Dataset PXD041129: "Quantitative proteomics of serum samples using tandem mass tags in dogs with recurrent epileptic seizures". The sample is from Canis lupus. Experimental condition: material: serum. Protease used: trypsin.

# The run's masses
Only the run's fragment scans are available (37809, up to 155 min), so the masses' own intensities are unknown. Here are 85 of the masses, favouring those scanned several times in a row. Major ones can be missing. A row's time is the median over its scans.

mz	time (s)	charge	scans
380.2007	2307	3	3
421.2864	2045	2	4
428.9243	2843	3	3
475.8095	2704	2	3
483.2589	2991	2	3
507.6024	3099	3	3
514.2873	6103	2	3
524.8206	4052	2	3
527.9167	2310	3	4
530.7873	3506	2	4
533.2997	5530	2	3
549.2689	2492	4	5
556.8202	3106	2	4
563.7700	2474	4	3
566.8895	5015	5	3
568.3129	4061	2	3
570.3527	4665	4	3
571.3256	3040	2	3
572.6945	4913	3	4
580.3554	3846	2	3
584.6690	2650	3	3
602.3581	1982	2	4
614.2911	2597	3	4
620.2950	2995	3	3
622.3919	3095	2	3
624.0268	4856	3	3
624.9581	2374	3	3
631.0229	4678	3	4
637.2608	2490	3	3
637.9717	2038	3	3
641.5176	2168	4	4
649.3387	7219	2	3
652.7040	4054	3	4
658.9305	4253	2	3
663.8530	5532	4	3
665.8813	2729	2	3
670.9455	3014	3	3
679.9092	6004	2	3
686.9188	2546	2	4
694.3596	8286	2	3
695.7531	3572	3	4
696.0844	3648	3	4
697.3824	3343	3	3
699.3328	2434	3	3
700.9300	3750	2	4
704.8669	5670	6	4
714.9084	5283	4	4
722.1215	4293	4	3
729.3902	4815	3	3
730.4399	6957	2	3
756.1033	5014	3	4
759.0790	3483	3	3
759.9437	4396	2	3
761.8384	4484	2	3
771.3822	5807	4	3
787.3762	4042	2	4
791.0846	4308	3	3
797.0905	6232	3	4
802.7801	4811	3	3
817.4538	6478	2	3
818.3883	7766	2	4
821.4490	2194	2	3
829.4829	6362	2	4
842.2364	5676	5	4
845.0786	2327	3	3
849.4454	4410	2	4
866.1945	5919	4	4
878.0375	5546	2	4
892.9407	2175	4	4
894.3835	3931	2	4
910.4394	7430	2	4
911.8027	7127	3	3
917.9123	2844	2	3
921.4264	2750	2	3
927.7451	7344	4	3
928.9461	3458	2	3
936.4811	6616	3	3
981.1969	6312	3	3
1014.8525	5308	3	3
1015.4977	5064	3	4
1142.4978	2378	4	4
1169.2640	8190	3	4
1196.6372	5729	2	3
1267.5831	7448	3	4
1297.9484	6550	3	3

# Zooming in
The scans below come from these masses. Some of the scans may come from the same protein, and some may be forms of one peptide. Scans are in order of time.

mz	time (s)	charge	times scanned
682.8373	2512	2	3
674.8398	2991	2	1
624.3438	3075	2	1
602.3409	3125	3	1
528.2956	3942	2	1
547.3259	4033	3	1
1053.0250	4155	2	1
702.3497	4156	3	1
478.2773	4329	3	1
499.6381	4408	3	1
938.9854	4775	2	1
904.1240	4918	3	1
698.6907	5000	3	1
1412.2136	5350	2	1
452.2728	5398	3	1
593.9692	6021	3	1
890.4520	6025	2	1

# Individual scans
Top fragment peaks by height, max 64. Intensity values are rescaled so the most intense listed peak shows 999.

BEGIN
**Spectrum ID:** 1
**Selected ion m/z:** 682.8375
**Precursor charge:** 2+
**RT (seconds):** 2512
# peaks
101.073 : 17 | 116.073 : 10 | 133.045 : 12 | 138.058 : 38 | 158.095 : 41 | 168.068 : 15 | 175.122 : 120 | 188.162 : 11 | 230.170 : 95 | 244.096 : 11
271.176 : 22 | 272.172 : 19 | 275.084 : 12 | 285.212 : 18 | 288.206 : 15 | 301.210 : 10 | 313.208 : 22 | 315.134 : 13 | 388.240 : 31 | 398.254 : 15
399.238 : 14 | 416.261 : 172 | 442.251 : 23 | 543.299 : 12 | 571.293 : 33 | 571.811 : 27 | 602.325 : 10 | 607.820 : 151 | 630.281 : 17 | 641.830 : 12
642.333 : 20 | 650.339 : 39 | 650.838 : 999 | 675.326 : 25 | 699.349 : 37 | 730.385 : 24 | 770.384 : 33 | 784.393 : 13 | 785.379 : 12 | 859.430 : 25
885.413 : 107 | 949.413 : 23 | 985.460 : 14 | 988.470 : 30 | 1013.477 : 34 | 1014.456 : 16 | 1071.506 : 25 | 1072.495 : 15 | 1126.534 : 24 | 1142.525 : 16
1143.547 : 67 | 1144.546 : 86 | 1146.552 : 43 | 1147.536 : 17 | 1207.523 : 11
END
Hits:
- (tmt)-M(ox)EEQADQIR - very high, 99%
What each peak is: 158.095 [y1-NH3], 175.122 [y1], 230.170 [tag ion], 271.176 [y2-NH3], 288.206 [y2], 398.254 [y3-H2O], 399.238 [y3-NH3], 416.261 [y3], 442.251 [b2-CH4SO], 571.293 [b3-CH4SO], 602.325 [y5], 650.838 [parent-CH4SO^2+], 699.349 [b4-CH4SO], 730.385 [y6], 770.384 [b5-CH4SO], 859.430 [y7], 885.413 [b6-CH4SO], 949.413 [b6], 988.470 [y8], 1013.477 [b7-CH4SO]

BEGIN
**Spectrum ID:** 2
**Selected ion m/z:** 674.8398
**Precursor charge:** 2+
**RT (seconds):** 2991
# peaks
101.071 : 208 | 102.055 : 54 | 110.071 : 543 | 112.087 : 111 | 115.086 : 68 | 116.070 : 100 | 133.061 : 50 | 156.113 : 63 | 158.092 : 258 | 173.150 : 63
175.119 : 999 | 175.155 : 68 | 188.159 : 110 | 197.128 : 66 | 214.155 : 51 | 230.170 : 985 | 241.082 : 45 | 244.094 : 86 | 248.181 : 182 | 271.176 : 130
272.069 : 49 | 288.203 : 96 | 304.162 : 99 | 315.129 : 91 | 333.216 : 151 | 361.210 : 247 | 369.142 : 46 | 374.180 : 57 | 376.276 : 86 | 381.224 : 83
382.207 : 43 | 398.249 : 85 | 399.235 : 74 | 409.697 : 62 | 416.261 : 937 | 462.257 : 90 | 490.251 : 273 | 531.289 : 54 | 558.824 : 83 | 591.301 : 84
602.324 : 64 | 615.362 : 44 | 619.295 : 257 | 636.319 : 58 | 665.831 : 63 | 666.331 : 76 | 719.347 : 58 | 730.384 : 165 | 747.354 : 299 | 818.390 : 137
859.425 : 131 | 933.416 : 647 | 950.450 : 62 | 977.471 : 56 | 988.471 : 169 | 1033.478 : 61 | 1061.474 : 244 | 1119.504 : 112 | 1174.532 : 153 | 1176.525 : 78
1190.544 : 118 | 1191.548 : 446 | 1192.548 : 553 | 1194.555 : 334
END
Against scan 1, the neutral mass is about 16.00 Da lighter. The peaks in common include scan 1's y1, y2, y3, y5, y6, y7 and y8. Moved by the same mass: scan 1's b6 to 933.416.
Hits:
- (tmt)-MEEQADQIR - very high, 99%
What each peak is: 101.071 [immonium Q], 102.055 [immonium E], 112.087 [immonium R-NH3], 158.092 [y1-NH3], 175.119 [y1], 230.170 [tag ion], 244.094 [int(DQ)], 271.176 [y2-NH3], 288.203 [y2], 315.129 [int(QAD)], 333.216 [a1], 361.210 [b1], 398.249 [y3-H2O], 399.235 [y3-NH3], 416.261 [y3], 462.257 [a2], 490.251 [b2], 531.289 [y4], 591.301 [a3], 602.324 [y5], 619.295 [b3], 665.831 [parent-H2O^2+], 666.331 [parent-NH3^2+], 730.384 [y6], 747.354 [b4], 818.390 [b5], 859.425 [y7], 933.416 [b6], 988.471 [y8], 1033.478 [a7], 1061.474 [b7]

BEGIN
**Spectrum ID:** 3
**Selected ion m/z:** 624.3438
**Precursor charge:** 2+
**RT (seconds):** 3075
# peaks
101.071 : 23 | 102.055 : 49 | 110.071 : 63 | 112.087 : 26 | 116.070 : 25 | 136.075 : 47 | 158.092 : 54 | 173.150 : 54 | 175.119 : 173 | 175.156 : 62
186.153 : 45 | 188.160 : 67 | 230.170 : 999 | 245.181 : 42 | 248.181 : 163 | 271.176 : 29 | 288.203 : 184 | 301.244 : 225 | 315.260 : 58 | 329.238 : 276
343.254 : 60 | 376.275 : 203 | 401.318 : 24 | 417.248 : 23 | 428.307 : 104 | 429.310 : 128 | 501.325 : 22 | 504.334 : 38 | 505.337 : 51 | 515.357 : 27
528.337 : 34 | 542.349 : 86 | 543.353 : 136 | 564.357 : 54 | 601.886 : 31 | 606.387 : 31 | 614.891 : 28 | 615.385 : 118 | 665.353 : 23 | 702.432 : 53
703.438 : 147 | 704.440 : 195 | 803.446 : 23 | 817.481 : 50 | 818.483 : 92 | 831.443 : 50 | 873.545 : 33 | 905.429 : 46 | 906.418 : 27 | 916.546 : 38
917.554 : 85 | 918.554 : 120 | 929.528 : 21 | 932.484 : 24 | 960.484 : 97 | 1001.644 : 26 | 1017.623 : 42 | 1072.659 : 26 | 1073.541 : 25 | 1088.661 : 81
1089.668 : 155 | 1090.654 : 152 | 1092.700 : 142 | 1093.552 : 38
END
Hits:
- (tmt)-LGQSSEELR - moderate, 65%
What each peak is: 101.071 [immonium Q], 102.055 [immonium E], 112.087 [immonium R-NH3], 158.092 [y1-NH3], 175.119 [y1], 230.170 [tag ion], 271.176 [y2-NH3], 288.203 [y2], 315.260 [a1], 343.254 [b1], 417.248 [y3], 528.337 [b3], 803.446 [a6], 831.443 [b6], 905.429 [y8], 932.484 [a7], 960.484 [b7]

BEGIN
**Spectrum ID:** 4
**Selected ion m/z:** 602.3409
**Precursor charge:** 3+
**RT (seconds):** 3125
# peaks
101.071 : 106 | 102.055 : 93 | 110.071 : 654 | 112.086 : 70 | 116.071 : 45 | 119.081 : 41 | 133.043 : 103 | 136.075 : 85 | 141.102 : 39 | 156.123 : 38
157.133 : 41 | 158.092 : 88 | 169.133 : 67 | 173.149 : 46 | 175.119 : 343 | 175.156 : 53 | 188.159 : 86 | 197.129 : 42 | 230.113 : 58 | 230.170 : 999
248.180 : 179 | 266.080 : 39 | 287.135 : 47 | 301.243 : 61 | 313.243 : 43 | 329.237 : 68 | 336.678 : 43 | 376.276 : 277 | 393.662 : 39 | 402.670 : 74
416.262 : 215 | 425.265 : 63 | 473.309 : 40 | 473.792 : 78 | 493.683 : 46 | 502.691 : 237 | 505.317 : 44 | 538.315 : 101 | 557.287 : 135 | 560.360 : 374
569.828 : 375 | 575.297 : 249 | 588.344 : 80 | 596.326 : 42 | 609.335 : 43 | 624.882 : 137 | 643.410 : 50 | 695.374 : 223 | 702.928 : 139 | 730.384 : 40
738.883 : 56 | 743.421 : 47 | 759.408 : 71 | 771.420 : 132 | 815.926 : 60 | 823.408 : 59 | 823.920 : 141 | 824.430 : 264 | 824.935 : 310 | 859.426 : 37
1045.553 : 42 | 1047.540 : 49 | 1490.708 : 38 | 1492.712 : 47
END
Compared with scan 2, this peptide measures about 456.34 Da heavier. Recurring here: scan 2's y1, y3, y6 and y7.
Hits:
- (tmt)-VK(tmt)MEEQADQIR - very high, 98%
What each peak is: 101.071 [immonium Q], 102.055 [immonium E], 112.086 [immonium R-NH3], 158.092 [y1-NH3], 175.119 [y1], 230.170 [tag ion], 301.243 [a1], 329.237 [b1], 416.262 [y3], 473.792 [b4^2+], 538.315 [b5^2+], 596.326 [parent-H2O^3+], 695.374 [b8^2+], 730.384 [y6], 738.883 [y10^2+], 759.408 [b9^2+], 859.426 [y7]

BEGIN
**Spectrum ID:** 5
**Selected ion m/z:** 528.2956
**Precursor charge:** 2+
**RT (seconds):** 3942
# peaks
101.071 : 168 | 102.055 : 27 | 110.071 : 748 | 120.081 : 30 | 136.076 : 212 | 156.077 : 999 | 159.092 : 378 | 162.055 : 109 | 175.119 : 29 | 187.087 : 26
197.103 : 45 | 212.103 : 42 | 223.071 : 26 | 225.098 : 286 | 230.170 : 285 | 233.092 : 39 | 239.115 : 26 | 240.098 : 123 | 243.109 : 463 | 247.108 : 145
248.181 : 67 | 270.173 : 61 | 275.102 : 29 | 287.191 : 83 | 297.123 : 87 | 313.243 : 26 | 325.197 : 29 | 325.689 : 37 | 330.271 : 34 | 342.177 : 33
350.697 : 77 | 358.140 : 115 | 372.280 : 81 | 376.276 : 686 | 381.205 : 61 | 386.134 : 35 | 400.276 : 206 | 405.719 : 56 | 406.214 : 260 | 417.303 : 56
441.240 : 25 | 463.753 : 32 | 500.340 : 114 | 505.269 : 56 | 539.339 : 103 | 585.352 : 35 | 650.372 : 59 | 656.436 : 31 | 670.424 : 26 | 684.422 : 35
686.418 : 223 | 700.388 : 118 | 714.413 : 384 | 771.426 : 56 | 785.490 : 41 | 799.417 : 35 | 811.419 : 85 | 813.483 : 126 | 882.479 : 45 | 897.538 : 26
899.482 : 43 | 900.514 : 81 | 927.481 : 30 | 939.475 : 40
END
Hits:
- (tmt)-GLQWVSH - high, 90%
What each peak is: 101.071 [immonium Q], 110.071 [immonium H], 156.077 [y1], 159.092 [immonium W], 225.098 [y2-H2O], 230.170 [tag ion], 243.109 [y2], 287.191 [b1], 342.177 [y3], 372.280 [a2], 400.276 [b2], 500.340 [a3], 686.418 [a4], 714.413 [b4], 785.490 [a5], 813.483 [b5], 900.514 [b6]

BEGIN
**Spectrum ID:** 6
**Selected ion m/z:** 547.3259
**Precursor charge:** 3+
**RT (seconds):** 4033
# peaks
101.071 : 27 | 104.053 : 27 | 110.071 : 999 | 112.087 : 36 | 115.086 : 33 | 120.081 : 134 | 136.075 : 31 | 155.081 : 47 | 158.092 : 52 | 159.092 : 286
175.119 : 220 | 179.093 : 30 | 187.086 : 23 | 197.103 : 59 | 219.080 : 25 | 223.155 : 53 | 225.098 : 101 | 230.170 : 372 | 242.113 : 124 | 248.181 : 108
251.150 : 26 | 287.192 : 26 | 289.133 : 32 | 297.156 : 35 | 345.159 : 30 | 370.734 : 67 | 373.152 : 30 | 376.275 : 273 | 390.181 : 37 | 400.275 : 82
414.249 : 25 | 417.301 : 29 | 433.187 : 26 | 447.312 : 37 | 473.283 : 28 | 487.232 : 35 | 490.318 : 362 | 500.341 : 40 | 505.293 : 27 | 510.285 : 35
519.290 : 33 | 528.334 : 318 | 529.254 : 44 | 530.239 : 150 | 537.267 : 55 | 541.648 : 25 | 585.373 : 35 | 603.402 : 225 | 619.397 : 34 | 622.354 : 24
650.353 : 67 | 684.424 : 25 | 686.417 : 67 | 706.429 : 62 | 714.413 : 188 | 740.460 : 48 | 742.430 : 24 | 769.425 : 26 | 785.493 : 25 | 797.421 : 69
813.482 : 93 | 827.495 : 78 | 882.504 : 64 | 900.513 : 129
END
Against scan 5, this peptide measures about 584.38 Da heavier. The peaks in common include that scan's b1, b2, b4, b5 and b6. Moved by the same mass: scan 5's y1 to 740.460 (y4 here), y2 to 827.495 (y5 here).
Hits:
- (tmt)-GLQWVSHINK(tmt) - very high, 99%
What each peak is: 101.071 [immonium Q], 110.071 [immonium H], 159.092 [immonium W], 197.103 [int(SH-CO)], 223.155 [int(HI-CO)], 225.098 [int(SH)], 230.170 [tag ion], 251.150 [int(HI)], 287.192 [b1], 370.734 [y4^2+], 376.275 [y1], 400.275 [b2], 414.249 [y5^2+], 490.318 [y2], 500.341 [a3], 510.285 [b7-H2O^2+], 519.290 [b7^2+], 528.334 [b3], 541.648 [parent-NH3^3+], 603.402 [y3], 686.417 [a4], 714.413 [b4], 740.460 [y4], 813.482 [b5], 827.495 [y5], 882.504 [b6-H2O], 900.513 [b6]

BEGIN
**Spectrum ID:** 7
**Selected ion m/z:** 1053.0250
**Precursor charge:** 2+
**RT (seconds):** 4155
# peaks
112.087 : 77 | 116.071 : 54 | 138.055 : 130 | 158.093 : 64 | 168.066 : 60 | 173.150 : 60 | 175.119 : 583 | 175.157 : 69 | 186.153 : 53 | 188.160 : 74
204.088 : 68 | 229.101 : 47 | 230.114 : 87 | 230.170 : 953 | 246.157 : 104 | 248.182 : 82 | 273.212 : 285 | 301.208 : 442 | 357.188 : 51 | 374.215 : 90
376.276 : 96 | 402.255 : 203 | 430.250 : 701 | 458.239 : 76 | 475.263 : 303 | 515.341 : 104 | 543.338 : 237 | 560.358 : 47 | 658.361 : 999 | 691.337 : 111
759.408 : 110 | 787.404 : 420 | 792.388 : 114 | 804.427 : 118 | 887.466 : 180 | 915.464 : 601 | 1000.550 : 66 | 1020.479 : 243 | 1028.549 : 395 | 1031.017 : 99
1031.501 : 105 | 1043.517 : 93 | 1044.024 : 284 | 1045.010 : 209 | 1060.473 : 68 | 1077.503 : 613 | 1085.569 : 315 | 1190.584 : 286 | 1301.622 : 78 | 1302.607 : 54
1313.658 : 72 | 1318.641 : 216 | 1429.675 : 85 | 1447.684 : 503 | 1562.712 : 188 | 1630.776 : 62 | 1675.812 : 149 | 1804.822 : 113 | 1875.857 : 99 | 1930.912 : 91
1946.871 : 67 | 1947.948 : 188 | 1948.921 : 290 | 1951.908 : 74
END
Hits:
- (tmt)-AELDEQLGPMTSETQAR - very high, 99%
What each peak is: 112.087 [immonium R-NH3], 158.093 [y1-NH3], 175.119 [y1], 229.101 [int(PM)], 230.114 [int(TQ)], 230.170 [tag ion], 246.157 [y2], 273.212 [a1], 301.208 [b1], 357.188 [y3-NH3], 374.215 [y3], 402.255 [a2], 430.250 [b2], 458.239 [y4-NH3], 475.263 [y4], 515.341 [a3], 543.338 [b3], 658.361 [b4], 691.337 [y6], 759.408 [a5], 787.404 [b5], 792.388 [y7], 887.466 [a6], 915.464 [b6], 1000.550 [a7], 1020.479 [y9], 1028.549 [b7], 1044.024 [parent-H2O^2+], 1060.473 [y10-NH3], 1077.503 [y10], 1085.569 [b8], 1190.584 [y11], 1301.622 [y12-NH3], 1313.658 [b10], 1318.641 [y12], 1429.675 [y13-H2O], 1447.684 [y13], 1562.712 [y14], 1630.776 [b13], 1930.912 [b16]

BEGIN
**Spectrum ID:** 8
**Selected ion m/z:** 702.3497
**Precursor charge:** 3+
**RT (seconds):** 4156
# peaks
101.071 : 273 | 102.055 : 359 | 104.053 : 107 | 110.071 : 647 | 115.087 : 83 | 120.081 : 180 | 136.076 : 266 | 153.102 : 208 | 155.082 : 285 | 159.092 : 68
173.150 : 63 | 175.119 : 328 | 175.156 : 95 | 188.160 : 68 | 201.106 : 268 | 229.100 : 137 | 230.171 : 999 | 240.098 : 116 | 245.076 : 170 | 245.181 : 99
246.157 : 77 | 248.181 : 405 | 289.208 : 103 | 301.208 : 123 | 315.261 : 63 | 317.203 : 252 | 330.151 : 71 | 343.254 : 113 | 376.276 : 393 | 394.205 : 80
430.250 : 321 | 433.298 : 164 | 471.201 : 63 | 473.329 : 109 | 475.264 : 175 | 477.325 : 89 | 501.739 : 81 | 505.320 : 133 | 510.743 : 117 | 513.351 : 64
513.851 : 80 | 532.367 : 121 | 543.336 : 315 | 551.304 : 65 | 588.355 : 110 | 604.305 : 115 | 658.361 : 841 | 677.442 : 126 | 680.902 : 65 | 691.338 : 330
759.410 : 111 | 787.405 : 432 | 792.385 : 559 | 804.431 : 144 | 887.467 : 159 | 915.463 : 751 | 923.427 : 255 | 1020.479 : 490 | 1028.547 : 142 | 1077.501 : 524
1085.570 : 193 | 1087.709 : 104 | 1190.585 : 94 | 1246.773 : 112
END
The same neutral mass as scan 7, at another charge and at about the same time. Shared peaks include scan 7's y1, y2, y4, y6, y7, y9, y10 and y11.
Hits:
- (tmt)-AELDEQLGPMTSETQAR - very high, 99%
What each peak is: 101.071 [immonium Q], 102.055 [immonium E], 104.053 [immonium M], 155.082 [int(GP)], 175.119 [y1], 201.106 [int(PM-CO)], 229.100 [int(PM)], 230.171 [tag ion], 245.076 [int(DE)], 246.157 [y2], 301.208 [b1], 330.151 [int(PMT)], 430.250 [b2], 475.264 [y4], 501.739 [y9-H2O^2+], 510.743 [y9^2+], 543.336 [b3], 604.305 [y5], 658.361 [b4], 691.338 [y6], 759.410 [a5], 787.405 [b5], 792.385 [y7], 887.467 [a6], 915.463 [b6], 923.427 [y8], 1020.479 [y9], 1028.547 [b7], 1077.501 [y10], 1085.570 [b8], 1190.585 [y11]

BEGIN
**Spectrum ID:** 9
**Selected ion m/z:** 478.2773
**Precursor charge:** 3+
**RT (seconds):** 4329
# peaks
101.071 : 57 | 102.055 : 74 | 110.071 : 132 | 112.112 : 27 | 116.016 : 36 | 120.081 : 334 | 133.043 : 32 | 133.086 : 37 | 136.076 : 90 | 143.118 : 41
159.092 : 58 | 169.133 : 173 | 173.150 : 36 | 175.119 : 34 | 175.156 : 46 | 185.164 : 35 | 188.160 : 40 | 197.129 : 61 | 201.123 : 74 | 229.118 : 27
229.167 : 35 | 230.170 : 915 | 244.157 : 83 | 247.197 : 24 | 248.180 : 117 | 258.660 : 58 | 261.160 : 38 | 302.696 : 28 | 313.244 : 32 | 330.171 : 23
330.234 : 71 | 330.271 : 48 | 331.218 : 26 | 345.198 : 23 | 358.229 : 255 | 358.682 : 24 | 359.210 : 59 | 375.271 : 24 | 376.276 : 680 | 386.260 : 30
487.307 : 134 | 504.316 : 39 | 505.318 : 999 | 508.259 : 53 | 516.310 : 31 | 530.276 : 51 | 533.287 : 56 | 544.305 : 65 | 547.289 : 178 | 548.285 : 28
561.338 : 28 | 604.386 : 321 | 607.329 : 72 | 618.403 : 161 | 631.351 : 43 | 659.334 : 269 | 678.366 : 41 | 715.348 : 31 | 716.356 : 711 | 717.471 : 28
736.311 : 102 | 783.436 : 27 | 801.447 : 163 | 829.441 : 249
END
Hits:
- (tmt)-QWDGLVEK(tmt) - very high, 99%
What each peak is: 101.071 [immonium Q], 102.055 [immonium E], 159.092 [immonium W], 201.123 [int(VE-CO)], 229.118 [int(VE)], 230.170 [tag ion], 244.157 [y2-H2O^2+], 302.696 [y3^2+], 330.234 [a1], 358.229 [b1], 376.276 [y1], 487.307 [y2-H2O], 505.318 [y2], 516.310 [a2], 544.305 [b2], 604.386 [y3], 659.334 [b3], 716.356 [b4], 717.471 [y4], 801.447 [a5], 829.441 [b5]

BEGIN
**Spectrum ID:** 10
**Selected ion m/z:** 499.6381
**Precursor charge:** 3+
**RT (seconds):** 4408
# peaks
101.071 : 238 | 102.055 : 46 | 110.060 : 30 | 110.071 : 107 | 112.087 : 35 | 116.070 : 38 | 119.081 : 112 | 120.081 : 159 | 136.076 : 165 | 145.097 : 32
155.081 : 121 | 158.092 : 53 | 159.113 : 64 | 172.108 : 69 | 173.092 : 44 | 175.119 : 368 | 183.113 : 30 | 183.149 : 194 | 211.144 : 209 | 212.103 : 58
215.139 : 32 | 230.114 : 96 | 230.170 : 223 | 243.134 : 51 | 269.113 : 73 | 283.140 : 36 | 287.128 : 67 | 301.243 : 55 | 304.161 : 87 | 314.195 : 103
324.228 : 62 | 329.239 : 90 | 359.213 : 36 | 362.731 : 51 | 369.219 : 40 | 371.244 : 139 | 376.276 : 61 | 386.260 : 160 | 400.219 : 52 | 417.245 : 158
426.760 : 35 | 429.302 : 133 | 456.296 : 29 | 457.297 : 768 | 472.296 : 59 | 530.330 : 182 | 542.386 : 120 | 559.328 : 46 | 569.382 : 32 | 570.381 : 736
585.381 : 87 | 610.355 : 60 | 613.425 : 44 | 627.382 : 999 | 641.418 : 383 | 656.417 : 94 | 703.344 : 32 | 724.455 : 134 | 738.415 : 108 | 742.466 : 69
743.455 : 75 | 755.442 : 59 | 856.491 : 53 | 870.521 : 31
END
Hits:
- (tmt)-VGALATQPLLER - very high, 99%
What each peak is: 101.071 [immonium Q], 102.055 [immonium E], 112.087 [immonium R-NH3], 145.097 [int(AT-CO)], 155.081 [int(AT-H2O)], 158.092 [y1-NH3], 173.092 [int(AT)], 175.119 [y1], 183.149 [int(PL-CO)], 211.144 [int(PL)], 212.103 [int(TQ-H2O)], 215.139 [int(LE-CO)], 230.114 [int(TQ)], 230.170 [tag ion], 243.134 [int(LE)], 301.243 [a1], 304.161 [y2], 314.195 [y5^2+], 324.228 [int(PLL)], 329.239 [b1], 369.219 [y6-H2O^2+], 386.260 [b2], 400.219 [y3-NH3], 417.245 [y3], 429.302 [a3], 457.297 [b3], 530.330 [y4], 542.386 [a4], 570.381 [b4], 610.355 [y5-NH3], 613.425 [a5], 627.382 [y5], 641.418 [b5], 724.455 [b6-H2O], 738.415 [y6-NH3], 742.466 [b6], 755.442 [y6], 856.491 [y7], 870.521 [b7]

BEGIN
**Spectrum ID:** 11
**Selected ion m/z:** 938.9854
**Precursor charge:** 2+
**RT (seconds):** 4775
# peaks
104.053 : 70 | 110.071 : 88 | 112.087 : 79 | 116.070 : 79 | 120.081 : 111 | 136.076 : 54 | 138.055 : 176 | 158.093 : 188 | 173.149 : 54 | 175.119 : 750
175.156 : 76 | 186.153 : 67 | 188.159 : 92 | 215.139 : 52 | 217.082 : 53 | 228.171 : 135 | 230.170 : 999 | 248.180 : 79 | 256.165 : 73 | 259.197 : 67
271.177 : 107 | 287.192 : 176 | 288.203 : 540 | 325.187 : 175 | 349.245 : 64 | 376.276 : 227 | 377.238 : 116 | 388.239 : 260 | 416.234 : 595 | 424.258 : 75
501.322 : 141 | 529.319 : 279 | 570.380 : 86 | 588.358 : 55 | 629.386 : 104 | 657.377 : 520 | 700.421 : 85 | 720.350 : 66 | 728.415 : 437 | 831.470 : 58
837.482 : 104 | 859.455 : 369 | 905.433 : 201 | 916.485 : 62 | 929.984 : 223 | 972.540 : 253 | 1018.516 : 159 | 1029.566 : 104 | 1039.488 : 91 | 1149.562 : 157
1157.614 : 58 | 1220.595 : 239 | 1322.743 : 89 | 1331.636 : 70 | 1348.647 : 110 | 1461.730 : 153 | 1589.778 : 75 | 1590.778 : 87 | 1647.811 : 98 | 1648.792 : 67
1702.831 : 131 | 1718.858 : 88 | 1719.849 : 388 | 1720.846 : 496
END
Hits:
- (tmt)-GELQAMLGQSSEELR - very high, 99%
What each peak is: 104.053 [immonium M], 112.087 [immonium R-NH3], 158.093 [y1-NH3], 175.119 [y1], 217.082 [int(SE)], 230.170 [tag ion], 259.197 [a1], 271.177 [y2-NH3], 287.192 [b1], 288.203 [y2], 388.239 [a2], 416.234 [b2], 501.322 [a3], 529.319 [b3], 629.386 [a4], 657.377 [b4], 700.421 [a5], 720.350 [y6], 728.415 [b5], 859.455 [b6], 905.433 [y8], 929.984 [parent-H2O^2+], 972.540 [b7], 1018.516 [y9], 1029.566 [b8], 1149.562 [y10], 1157.614 [b9], 1220.595 [y11], 1331.636 [y12-NH3], 1348.647 [y12], 1461.730 [y13], 1589.778 [b13], 1590.778 [y14]

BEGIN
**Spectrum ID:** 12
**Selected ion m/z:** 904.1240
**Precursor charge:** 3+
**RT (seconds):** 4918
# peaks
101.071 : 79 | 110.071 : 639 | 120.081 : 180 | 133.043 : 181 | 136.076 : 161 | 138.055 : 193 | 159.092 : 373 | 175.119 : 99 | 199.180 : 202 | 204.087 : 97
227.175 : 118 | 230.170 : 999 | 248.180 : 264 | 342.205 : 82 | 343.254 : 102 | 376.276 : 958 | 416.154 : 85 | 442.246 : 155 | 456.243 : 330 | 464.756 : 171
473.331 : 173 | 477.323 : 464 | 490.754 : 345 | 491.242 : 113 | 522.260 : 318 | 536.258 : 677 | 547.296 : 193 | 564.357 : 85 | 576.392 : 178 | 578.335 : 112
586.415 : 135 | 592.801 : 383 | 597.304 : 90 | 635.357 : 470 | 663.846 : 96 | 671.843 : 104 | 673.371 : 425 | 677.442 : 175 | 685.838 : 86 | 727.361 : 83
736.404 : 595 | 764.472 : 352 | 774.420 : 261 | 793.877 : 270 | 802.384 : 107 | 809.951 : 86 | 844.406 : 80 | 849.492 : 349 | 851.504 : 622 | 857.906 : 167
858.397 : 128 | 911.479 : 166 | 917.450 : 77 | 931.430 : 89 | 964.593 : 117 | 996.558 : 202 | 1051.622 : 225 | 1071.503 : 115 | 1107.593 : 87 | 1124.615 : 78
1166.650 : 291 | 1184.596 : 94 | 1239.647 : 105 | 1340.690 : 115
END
Hits:
- (tmt)-LQSDTHC(cam)LWTDQFLTGSDK(tmt) - very high, 99%
What each peak is: 101.071 [immonium Q], 110.071 [immonium H], 120.081 [immonium F], 133.043 [immonium C(cam)], 159.092 [immonium W], 230.170 [tag ion], 343.254 [b1], 376.276 [y1], 456.243 [b6^2+], 536.258 [b7^2+], 578.335 [y3], 592.801 [b8^2+], 635.357 [y4], 673.371 [b4], 685.838 [b9^2+], 727.361 [b10-H2O^2+], 736.404 [y5], 774.420 [b5], 793.877 [b11^2+], 849.492 [y6], 857.906 [b12^2+], 911.479 [b6], 996.558 [y7], 1071.503 [b7], 1107.593 [y8-NH3], 1124.615 [y8], 1184.596 [b8], 1239.647 [y9], 1340.690 [y10]

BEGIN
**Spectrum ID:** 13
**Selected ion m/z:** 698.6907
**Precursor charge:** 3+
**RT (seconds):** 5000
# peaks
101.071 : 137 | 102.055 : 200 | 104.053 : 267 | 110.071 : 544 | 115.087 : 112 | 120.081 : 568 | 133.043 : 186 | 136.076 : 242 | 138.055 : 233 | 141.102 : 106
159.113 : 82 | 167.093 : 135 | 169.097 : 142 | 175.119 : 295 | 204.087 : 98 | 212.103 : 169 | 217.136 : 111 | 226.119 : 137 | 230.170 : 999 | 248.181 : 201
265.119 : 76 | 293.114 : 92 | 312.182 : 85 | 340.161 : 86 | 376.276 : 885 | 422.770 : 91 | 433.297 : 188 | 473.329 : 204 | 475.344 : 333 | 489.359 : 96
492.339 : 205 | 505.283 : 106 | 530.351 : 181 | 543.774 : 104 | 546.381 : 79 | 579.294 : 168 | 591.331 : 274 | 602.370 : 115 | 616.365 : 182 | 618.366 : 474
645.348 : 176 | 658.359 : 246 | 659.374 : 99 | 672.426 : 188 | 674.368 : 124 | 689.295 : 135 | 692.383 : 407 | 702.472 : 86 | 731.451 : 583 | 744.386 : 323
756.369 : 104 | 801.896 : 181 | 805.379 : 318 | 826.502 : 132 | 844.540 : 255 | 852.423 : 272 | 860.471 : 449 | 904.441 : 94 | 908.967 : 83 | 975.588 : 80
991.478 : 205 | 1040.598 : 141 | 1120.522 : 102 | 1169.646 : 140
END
Hits:
- (tmt)-FVDTPALESVC(cam)GYLHR via the M+1 peak - high, 90%
What each peak is: 102.055 [immonium E], 110.071 [immonium H], 120.081 [immonium F], 133.043 [immonium C(cam)], 136.076 [immonium Y], 175.119 [y1], 230.170 [tag ion], 591.331 [b3], 645.348 [y5], 674.368 [b4-H2O], 692.383 [b4], 805.379 [y6], 860.471 [b6], 904.441 [y7], 991.478 [y8], 1120.522 [y9]

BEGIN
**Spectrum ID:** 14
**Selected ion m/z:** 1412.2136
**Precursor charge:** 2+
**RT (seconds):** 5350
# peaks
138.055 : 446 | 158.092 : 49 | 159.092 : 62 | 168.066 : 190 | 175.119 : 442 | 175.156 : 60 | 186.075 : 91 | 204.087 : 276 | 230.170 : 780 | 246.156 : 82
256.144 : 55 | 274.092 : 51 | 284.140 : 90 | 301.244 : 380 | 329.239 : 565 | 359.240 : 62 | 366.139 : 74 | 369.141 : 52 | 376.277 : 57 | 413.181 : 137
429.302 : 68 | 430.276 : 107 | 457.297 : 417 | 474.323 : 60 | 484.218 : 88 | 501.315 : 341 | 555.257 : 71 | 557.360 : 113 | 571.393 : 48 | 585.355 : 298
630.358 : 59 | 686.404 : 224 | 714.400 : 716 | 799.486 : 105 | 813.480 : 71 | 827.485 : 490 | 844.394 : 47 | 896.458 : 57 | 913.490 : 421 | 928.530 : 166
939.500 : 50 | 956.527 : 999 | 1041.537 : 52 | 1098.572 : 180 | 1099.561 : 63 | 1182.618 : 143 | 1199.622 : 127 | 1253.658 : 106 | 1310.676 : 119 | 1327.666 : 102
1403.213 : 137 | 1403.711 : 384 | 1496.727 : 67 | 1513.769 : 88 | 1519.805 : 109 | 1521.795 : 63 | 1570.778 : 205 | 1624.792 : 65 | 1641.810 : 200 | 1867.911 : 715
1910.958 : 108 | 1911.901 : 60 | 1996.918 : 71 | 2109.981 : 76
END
Hits:
- (tmt)-VQQELEPEAGWQTGQPWEAALAR - very high, 99%
What each peak is: 158.092 [y1-NH3], 159.092 [immonium W], 175.119 [y1], 230.170 [tag ion], 246.156 [y2], 256.144 [int(PW-CO)], 284.140 [int(PW)], 301.244 [a1], 329.239 [b1], 359.240 [y3], 413.181 [int(PWE)], 429.302 [a2], 430.276 [y4], 457.297 [b2], 484.218 [int(PWEA)], 501.315 [y5], 555.257 [int(PWEAA)], 557.360 [a3], 585.355 [b3], 630.358 [y6], 686.404 [a4], 714.400 [b4], 799.486 [a5], 827.485 [b5], 896.458 [y8-NH3], 913.490 [y8], 928.530 [a6], 939.500 [b6-NH3], 956.527 [b6], 1041.537 [y9], 1098.572 [y10], 1182.618 [b8], 1199.622 [y11], 1253.658 [b9], 1310.676 [b10], 1327.666 [y12], 1403.213 [parent-H2O^2+], 1403.711 [parent-NH3^2+], 1496.727 [y13-NH3], 1513.769 [y13], 1570.778 [y14], 1641.810 [y15], 1867.911 [y17], 1910.958 [b15]

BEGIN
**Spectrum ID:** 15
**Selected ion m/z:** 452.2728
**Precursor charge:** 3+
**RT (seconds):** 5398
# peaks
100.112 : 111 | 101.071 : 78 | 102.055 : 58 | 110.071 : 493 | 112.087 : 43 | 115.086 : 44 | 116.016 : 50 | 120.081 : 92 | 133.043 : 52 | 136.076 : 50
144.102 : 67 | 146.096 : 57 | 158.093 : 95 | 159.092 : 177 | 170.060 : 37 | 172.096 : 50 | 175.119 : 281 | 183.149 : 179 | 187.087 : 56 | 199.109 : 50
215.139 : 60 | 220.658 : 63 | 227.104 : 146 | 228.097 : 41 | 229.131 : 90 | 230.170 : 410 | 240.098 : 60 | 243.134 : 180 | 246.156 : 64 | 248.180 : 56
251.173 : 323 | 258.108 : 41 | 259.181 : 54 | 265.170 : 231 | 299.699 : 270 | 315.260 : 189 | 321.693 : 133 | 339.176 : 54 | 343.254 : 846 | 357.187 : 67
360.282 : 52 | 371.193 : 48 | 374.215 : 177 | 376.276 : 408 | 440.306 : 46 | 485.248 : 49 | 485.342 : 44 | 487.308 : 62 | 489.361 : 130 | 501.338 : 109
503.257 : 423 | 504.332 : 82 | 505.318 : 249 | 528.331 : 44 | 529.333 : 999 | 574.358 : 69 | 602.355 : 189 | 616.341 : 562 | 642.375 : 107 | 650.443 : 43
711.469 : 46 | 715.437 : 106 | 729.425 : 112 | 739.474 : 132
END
Hits:
- (tmt)-LWPLLEQAR - very high, 99%
What each peak is: 101.071 [immonium Q], 102.055 [immonium E], 112.087 [immonium R-NH3], 158.093 [y1-NH3], 159.092 [immonium W], 175.119 [y1], 215.139 [int(LE-CO)], 229.131 [y2-NH3], 230.170 [tag ion], 240.098 [int(EQ-H2O)], 243.134 [int(LE)], 246.156 [y2], 258.108 [int(EQ)], 315.260 [a1], 343.254 [b1], 357.187 [y3-NH3], 371.193 [int(LEQ)], 374.215 [y3], 485.248 [y4-H2O], 501.338 [a2], 503.257 [y4], 529.333 [b2], 616.341 [y5], 729.425 [y6], 739.474 [b4]

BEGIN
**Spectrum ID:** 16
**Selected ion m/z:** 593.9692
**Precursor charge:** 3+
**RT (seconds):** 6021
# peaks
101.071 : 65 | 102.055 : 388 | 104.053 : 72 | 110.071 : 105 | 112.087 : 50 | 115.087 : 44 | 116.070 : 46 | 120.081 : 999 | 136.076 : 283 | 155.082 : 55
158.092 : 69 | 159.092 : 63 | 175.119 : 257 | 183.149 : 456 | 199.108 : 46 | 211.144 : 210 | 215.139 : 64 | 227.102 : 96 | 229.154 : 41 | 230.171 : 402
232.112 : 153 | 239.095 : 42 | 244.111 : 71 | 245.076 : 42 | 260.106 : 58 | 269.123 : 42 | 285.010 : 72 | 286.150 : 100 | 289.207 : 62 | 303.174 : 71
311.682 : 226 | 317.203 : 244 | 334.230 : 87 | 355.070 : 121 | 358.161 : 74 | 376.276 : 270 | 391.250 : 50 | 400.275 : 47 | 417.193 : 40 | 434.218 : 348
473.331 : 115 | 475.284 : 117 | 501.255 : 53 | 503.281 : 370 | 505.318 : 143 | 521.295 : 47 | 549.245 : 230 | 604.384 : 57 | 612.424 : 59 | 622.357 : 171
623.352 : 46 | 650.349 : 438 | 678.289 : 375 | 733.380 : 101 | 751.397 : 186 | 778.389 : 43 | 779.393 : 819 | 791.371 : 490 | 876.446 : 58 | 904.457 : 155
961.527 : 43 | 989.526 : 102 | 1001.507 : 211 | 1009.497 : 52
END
Hits:
- (tmt)-SWFEPLLEDMQR - very high, 99%
What each peak is: 101.071 [immonium Q], 102.055 [immonium E], 104.053 [immonium M], 112.087 [immonium R-NH3], 120.081 [immonium F], 158.092 [y1-NH3], 159.092 [immonium W], 175.119 [y1], 183.149 [int(PL-CO)], 199.108 [int(EP-CO)], 211.144 [int(PL)], 227.102 [int(EP)], 230.171 [tag ion], 232.112 [int(MQ-CO)], 245.076 [int(ED)], 260.106 [int(MQ)], 286.150 [y2-NH3], 289.207 [a1], 303.174 [y2], 317.203 [b1], 358.161 [int(LED)], 417.193 [y3-NH3], 434.218 [y3], 475.284 [a2], 501.255 [y8^2+], 503.281 [b2], 549.245 [y4], 622.357 [a3], 650.349 [b3], 678.289 [y5], 751.397 [a4], 779.393 [b4], 791.371 [y6], 876.446 [b5], 904.457 [y7], 989.526 [b6], 1001.507 [y8]

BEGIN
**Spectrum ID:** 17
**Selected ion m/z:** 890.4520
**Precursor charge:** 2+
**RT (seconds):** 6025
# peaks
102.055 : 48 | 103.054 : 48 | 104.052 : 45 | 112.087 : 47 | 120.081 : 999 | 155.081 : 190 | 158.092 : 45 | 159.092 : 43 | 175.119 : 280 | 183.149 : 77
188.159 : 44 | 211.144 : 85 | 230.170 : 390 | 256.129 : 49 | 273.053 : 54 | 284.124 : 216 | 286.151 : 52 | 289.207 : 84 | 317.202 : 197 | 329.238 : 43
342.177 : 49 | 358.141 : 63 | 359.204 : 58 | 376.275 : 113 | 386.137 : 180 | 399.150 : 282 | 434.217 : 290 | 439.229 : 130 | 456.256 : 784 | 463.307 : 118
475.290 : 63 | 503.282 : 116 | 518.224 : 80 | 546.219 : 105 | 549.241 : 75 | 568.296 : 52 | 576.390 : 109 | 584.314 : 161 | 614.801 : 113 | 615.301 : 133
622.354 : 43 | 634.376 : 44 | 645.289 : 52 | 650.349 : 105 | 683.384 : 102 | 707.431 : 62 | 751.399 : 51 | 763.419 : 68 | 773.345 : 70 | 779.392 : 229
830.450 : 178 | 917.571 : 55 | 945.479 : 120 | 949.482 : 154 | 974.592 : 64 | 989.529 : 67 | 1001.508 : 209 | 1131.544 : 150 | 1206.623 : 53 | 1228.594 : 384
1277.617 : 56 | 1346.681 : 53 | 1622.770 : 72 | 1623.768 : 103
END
The same neutral mass as scan 16, in a different charge state and at about the same time. Shared peaks include that scan's b2, b3, b4, b6, y1, y3, y4 and y8.
Hits:
- (tmt)-SWFEPLLEDMQR - very high, 99%
What each peak is: 102.055 [immonium E], 104.052 [immonium M], 112.087 [immonium R-NH3], 120.081 [immonium F], 158.092 [y1-NH3], 159.092 [immonium W], 175.119 [y1], 230.170 [tag ion], 286.151 [y2-NH3], 289.207 [a1], 317.202 [b1], 434.217 [y3], 475.290 [a2], 503.282 [b2], 549.241 [y4], 568.296 [int(PLLED)], 622.354 [a3], 650.349 [b3], 751.399 [a4], 779.392 [b4], 989.529 [b6], 1001.508 [y8], 1277.617 [y10], 1346.681 [b9]

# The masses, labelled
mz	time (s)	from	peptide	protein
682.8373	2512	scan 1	(tmt)-M(ox)EEQADQIR	APOE
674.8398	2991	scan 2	(tmt)-MEEQADQIR	APOE
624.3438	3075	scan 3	(tmt)-LGQSSEELR (uncertain)	APOE, if the peptide is right
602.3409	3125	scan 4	(tmt)-VK(tmt)MEEQADQIR	APOE
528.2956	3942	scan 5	(tmt)-GLQWVSH	Ig-like domain-containing protein (A0A8P0SU88)
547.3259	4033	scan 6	(tmt)-GLQWVSHINK(tmt)	Ig-like domain-containing protein (A0A8P0SU88)
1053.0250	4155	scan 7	(tmt)-AELDEQLGPMTSETQAR	APOE
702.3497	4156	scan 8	(tmt)-AELDEQLGPMTSETQAR	APOE
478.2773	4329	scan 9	(tmt)-QWDGLVEK(tmt)	APOE
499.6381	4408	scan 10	(tmt)-VGALATQPLLER	APOE
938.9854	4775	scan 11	(tmt)-GELQAMLGQSSEELR	APOE
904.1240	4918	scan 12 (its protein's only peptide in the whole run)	(tmt)-LQSDTHC(cam)LWTDQFLTGSDK(tmt)	TIMP1 (rests on one peptide)
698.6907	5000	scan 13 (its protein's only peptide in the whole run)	(tmt)-FVDTPALESVC(cam)GYLHR via the M+1 peak	TIMP1 (rests on one peptide)
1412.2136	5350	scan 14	(tmt)-VQQELEPEAGWQTGQPWEAALAR	APOE
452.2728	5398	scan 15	(tmt)-LWPLLEQAR	APOE
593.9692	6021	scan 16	(tmt)-SWFEPLLEDMQR	APOE
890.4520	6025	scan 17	(tmt)-SWFEPLLEDMQR	APOE

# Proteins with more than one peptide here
- Scans 1, 2, 4, 7, 8, 9, 10, 11, 14, 15, 16 and 17: 9 peptides of Apolipoprotein E (APOE, P18649). These scans cover residues 34-56, 100-116, 144-158, 205-213, 219-230, 265-275 and 287-306 of its 323 residues. Scan 3 may belong here too.
- Scans 5 and 6: 2 peptides of Ig-like domain-containing protein (A0A8P0SU88). These scans cover residues 63-72 of its 150 residues.
- Scans 12 and 13: 2 peptides of Metalloproteinase inhibitor 1 (TIMP1, A0A8C0N3C9). These scans cover residues 133-148 and 212-230 of its 257 residues.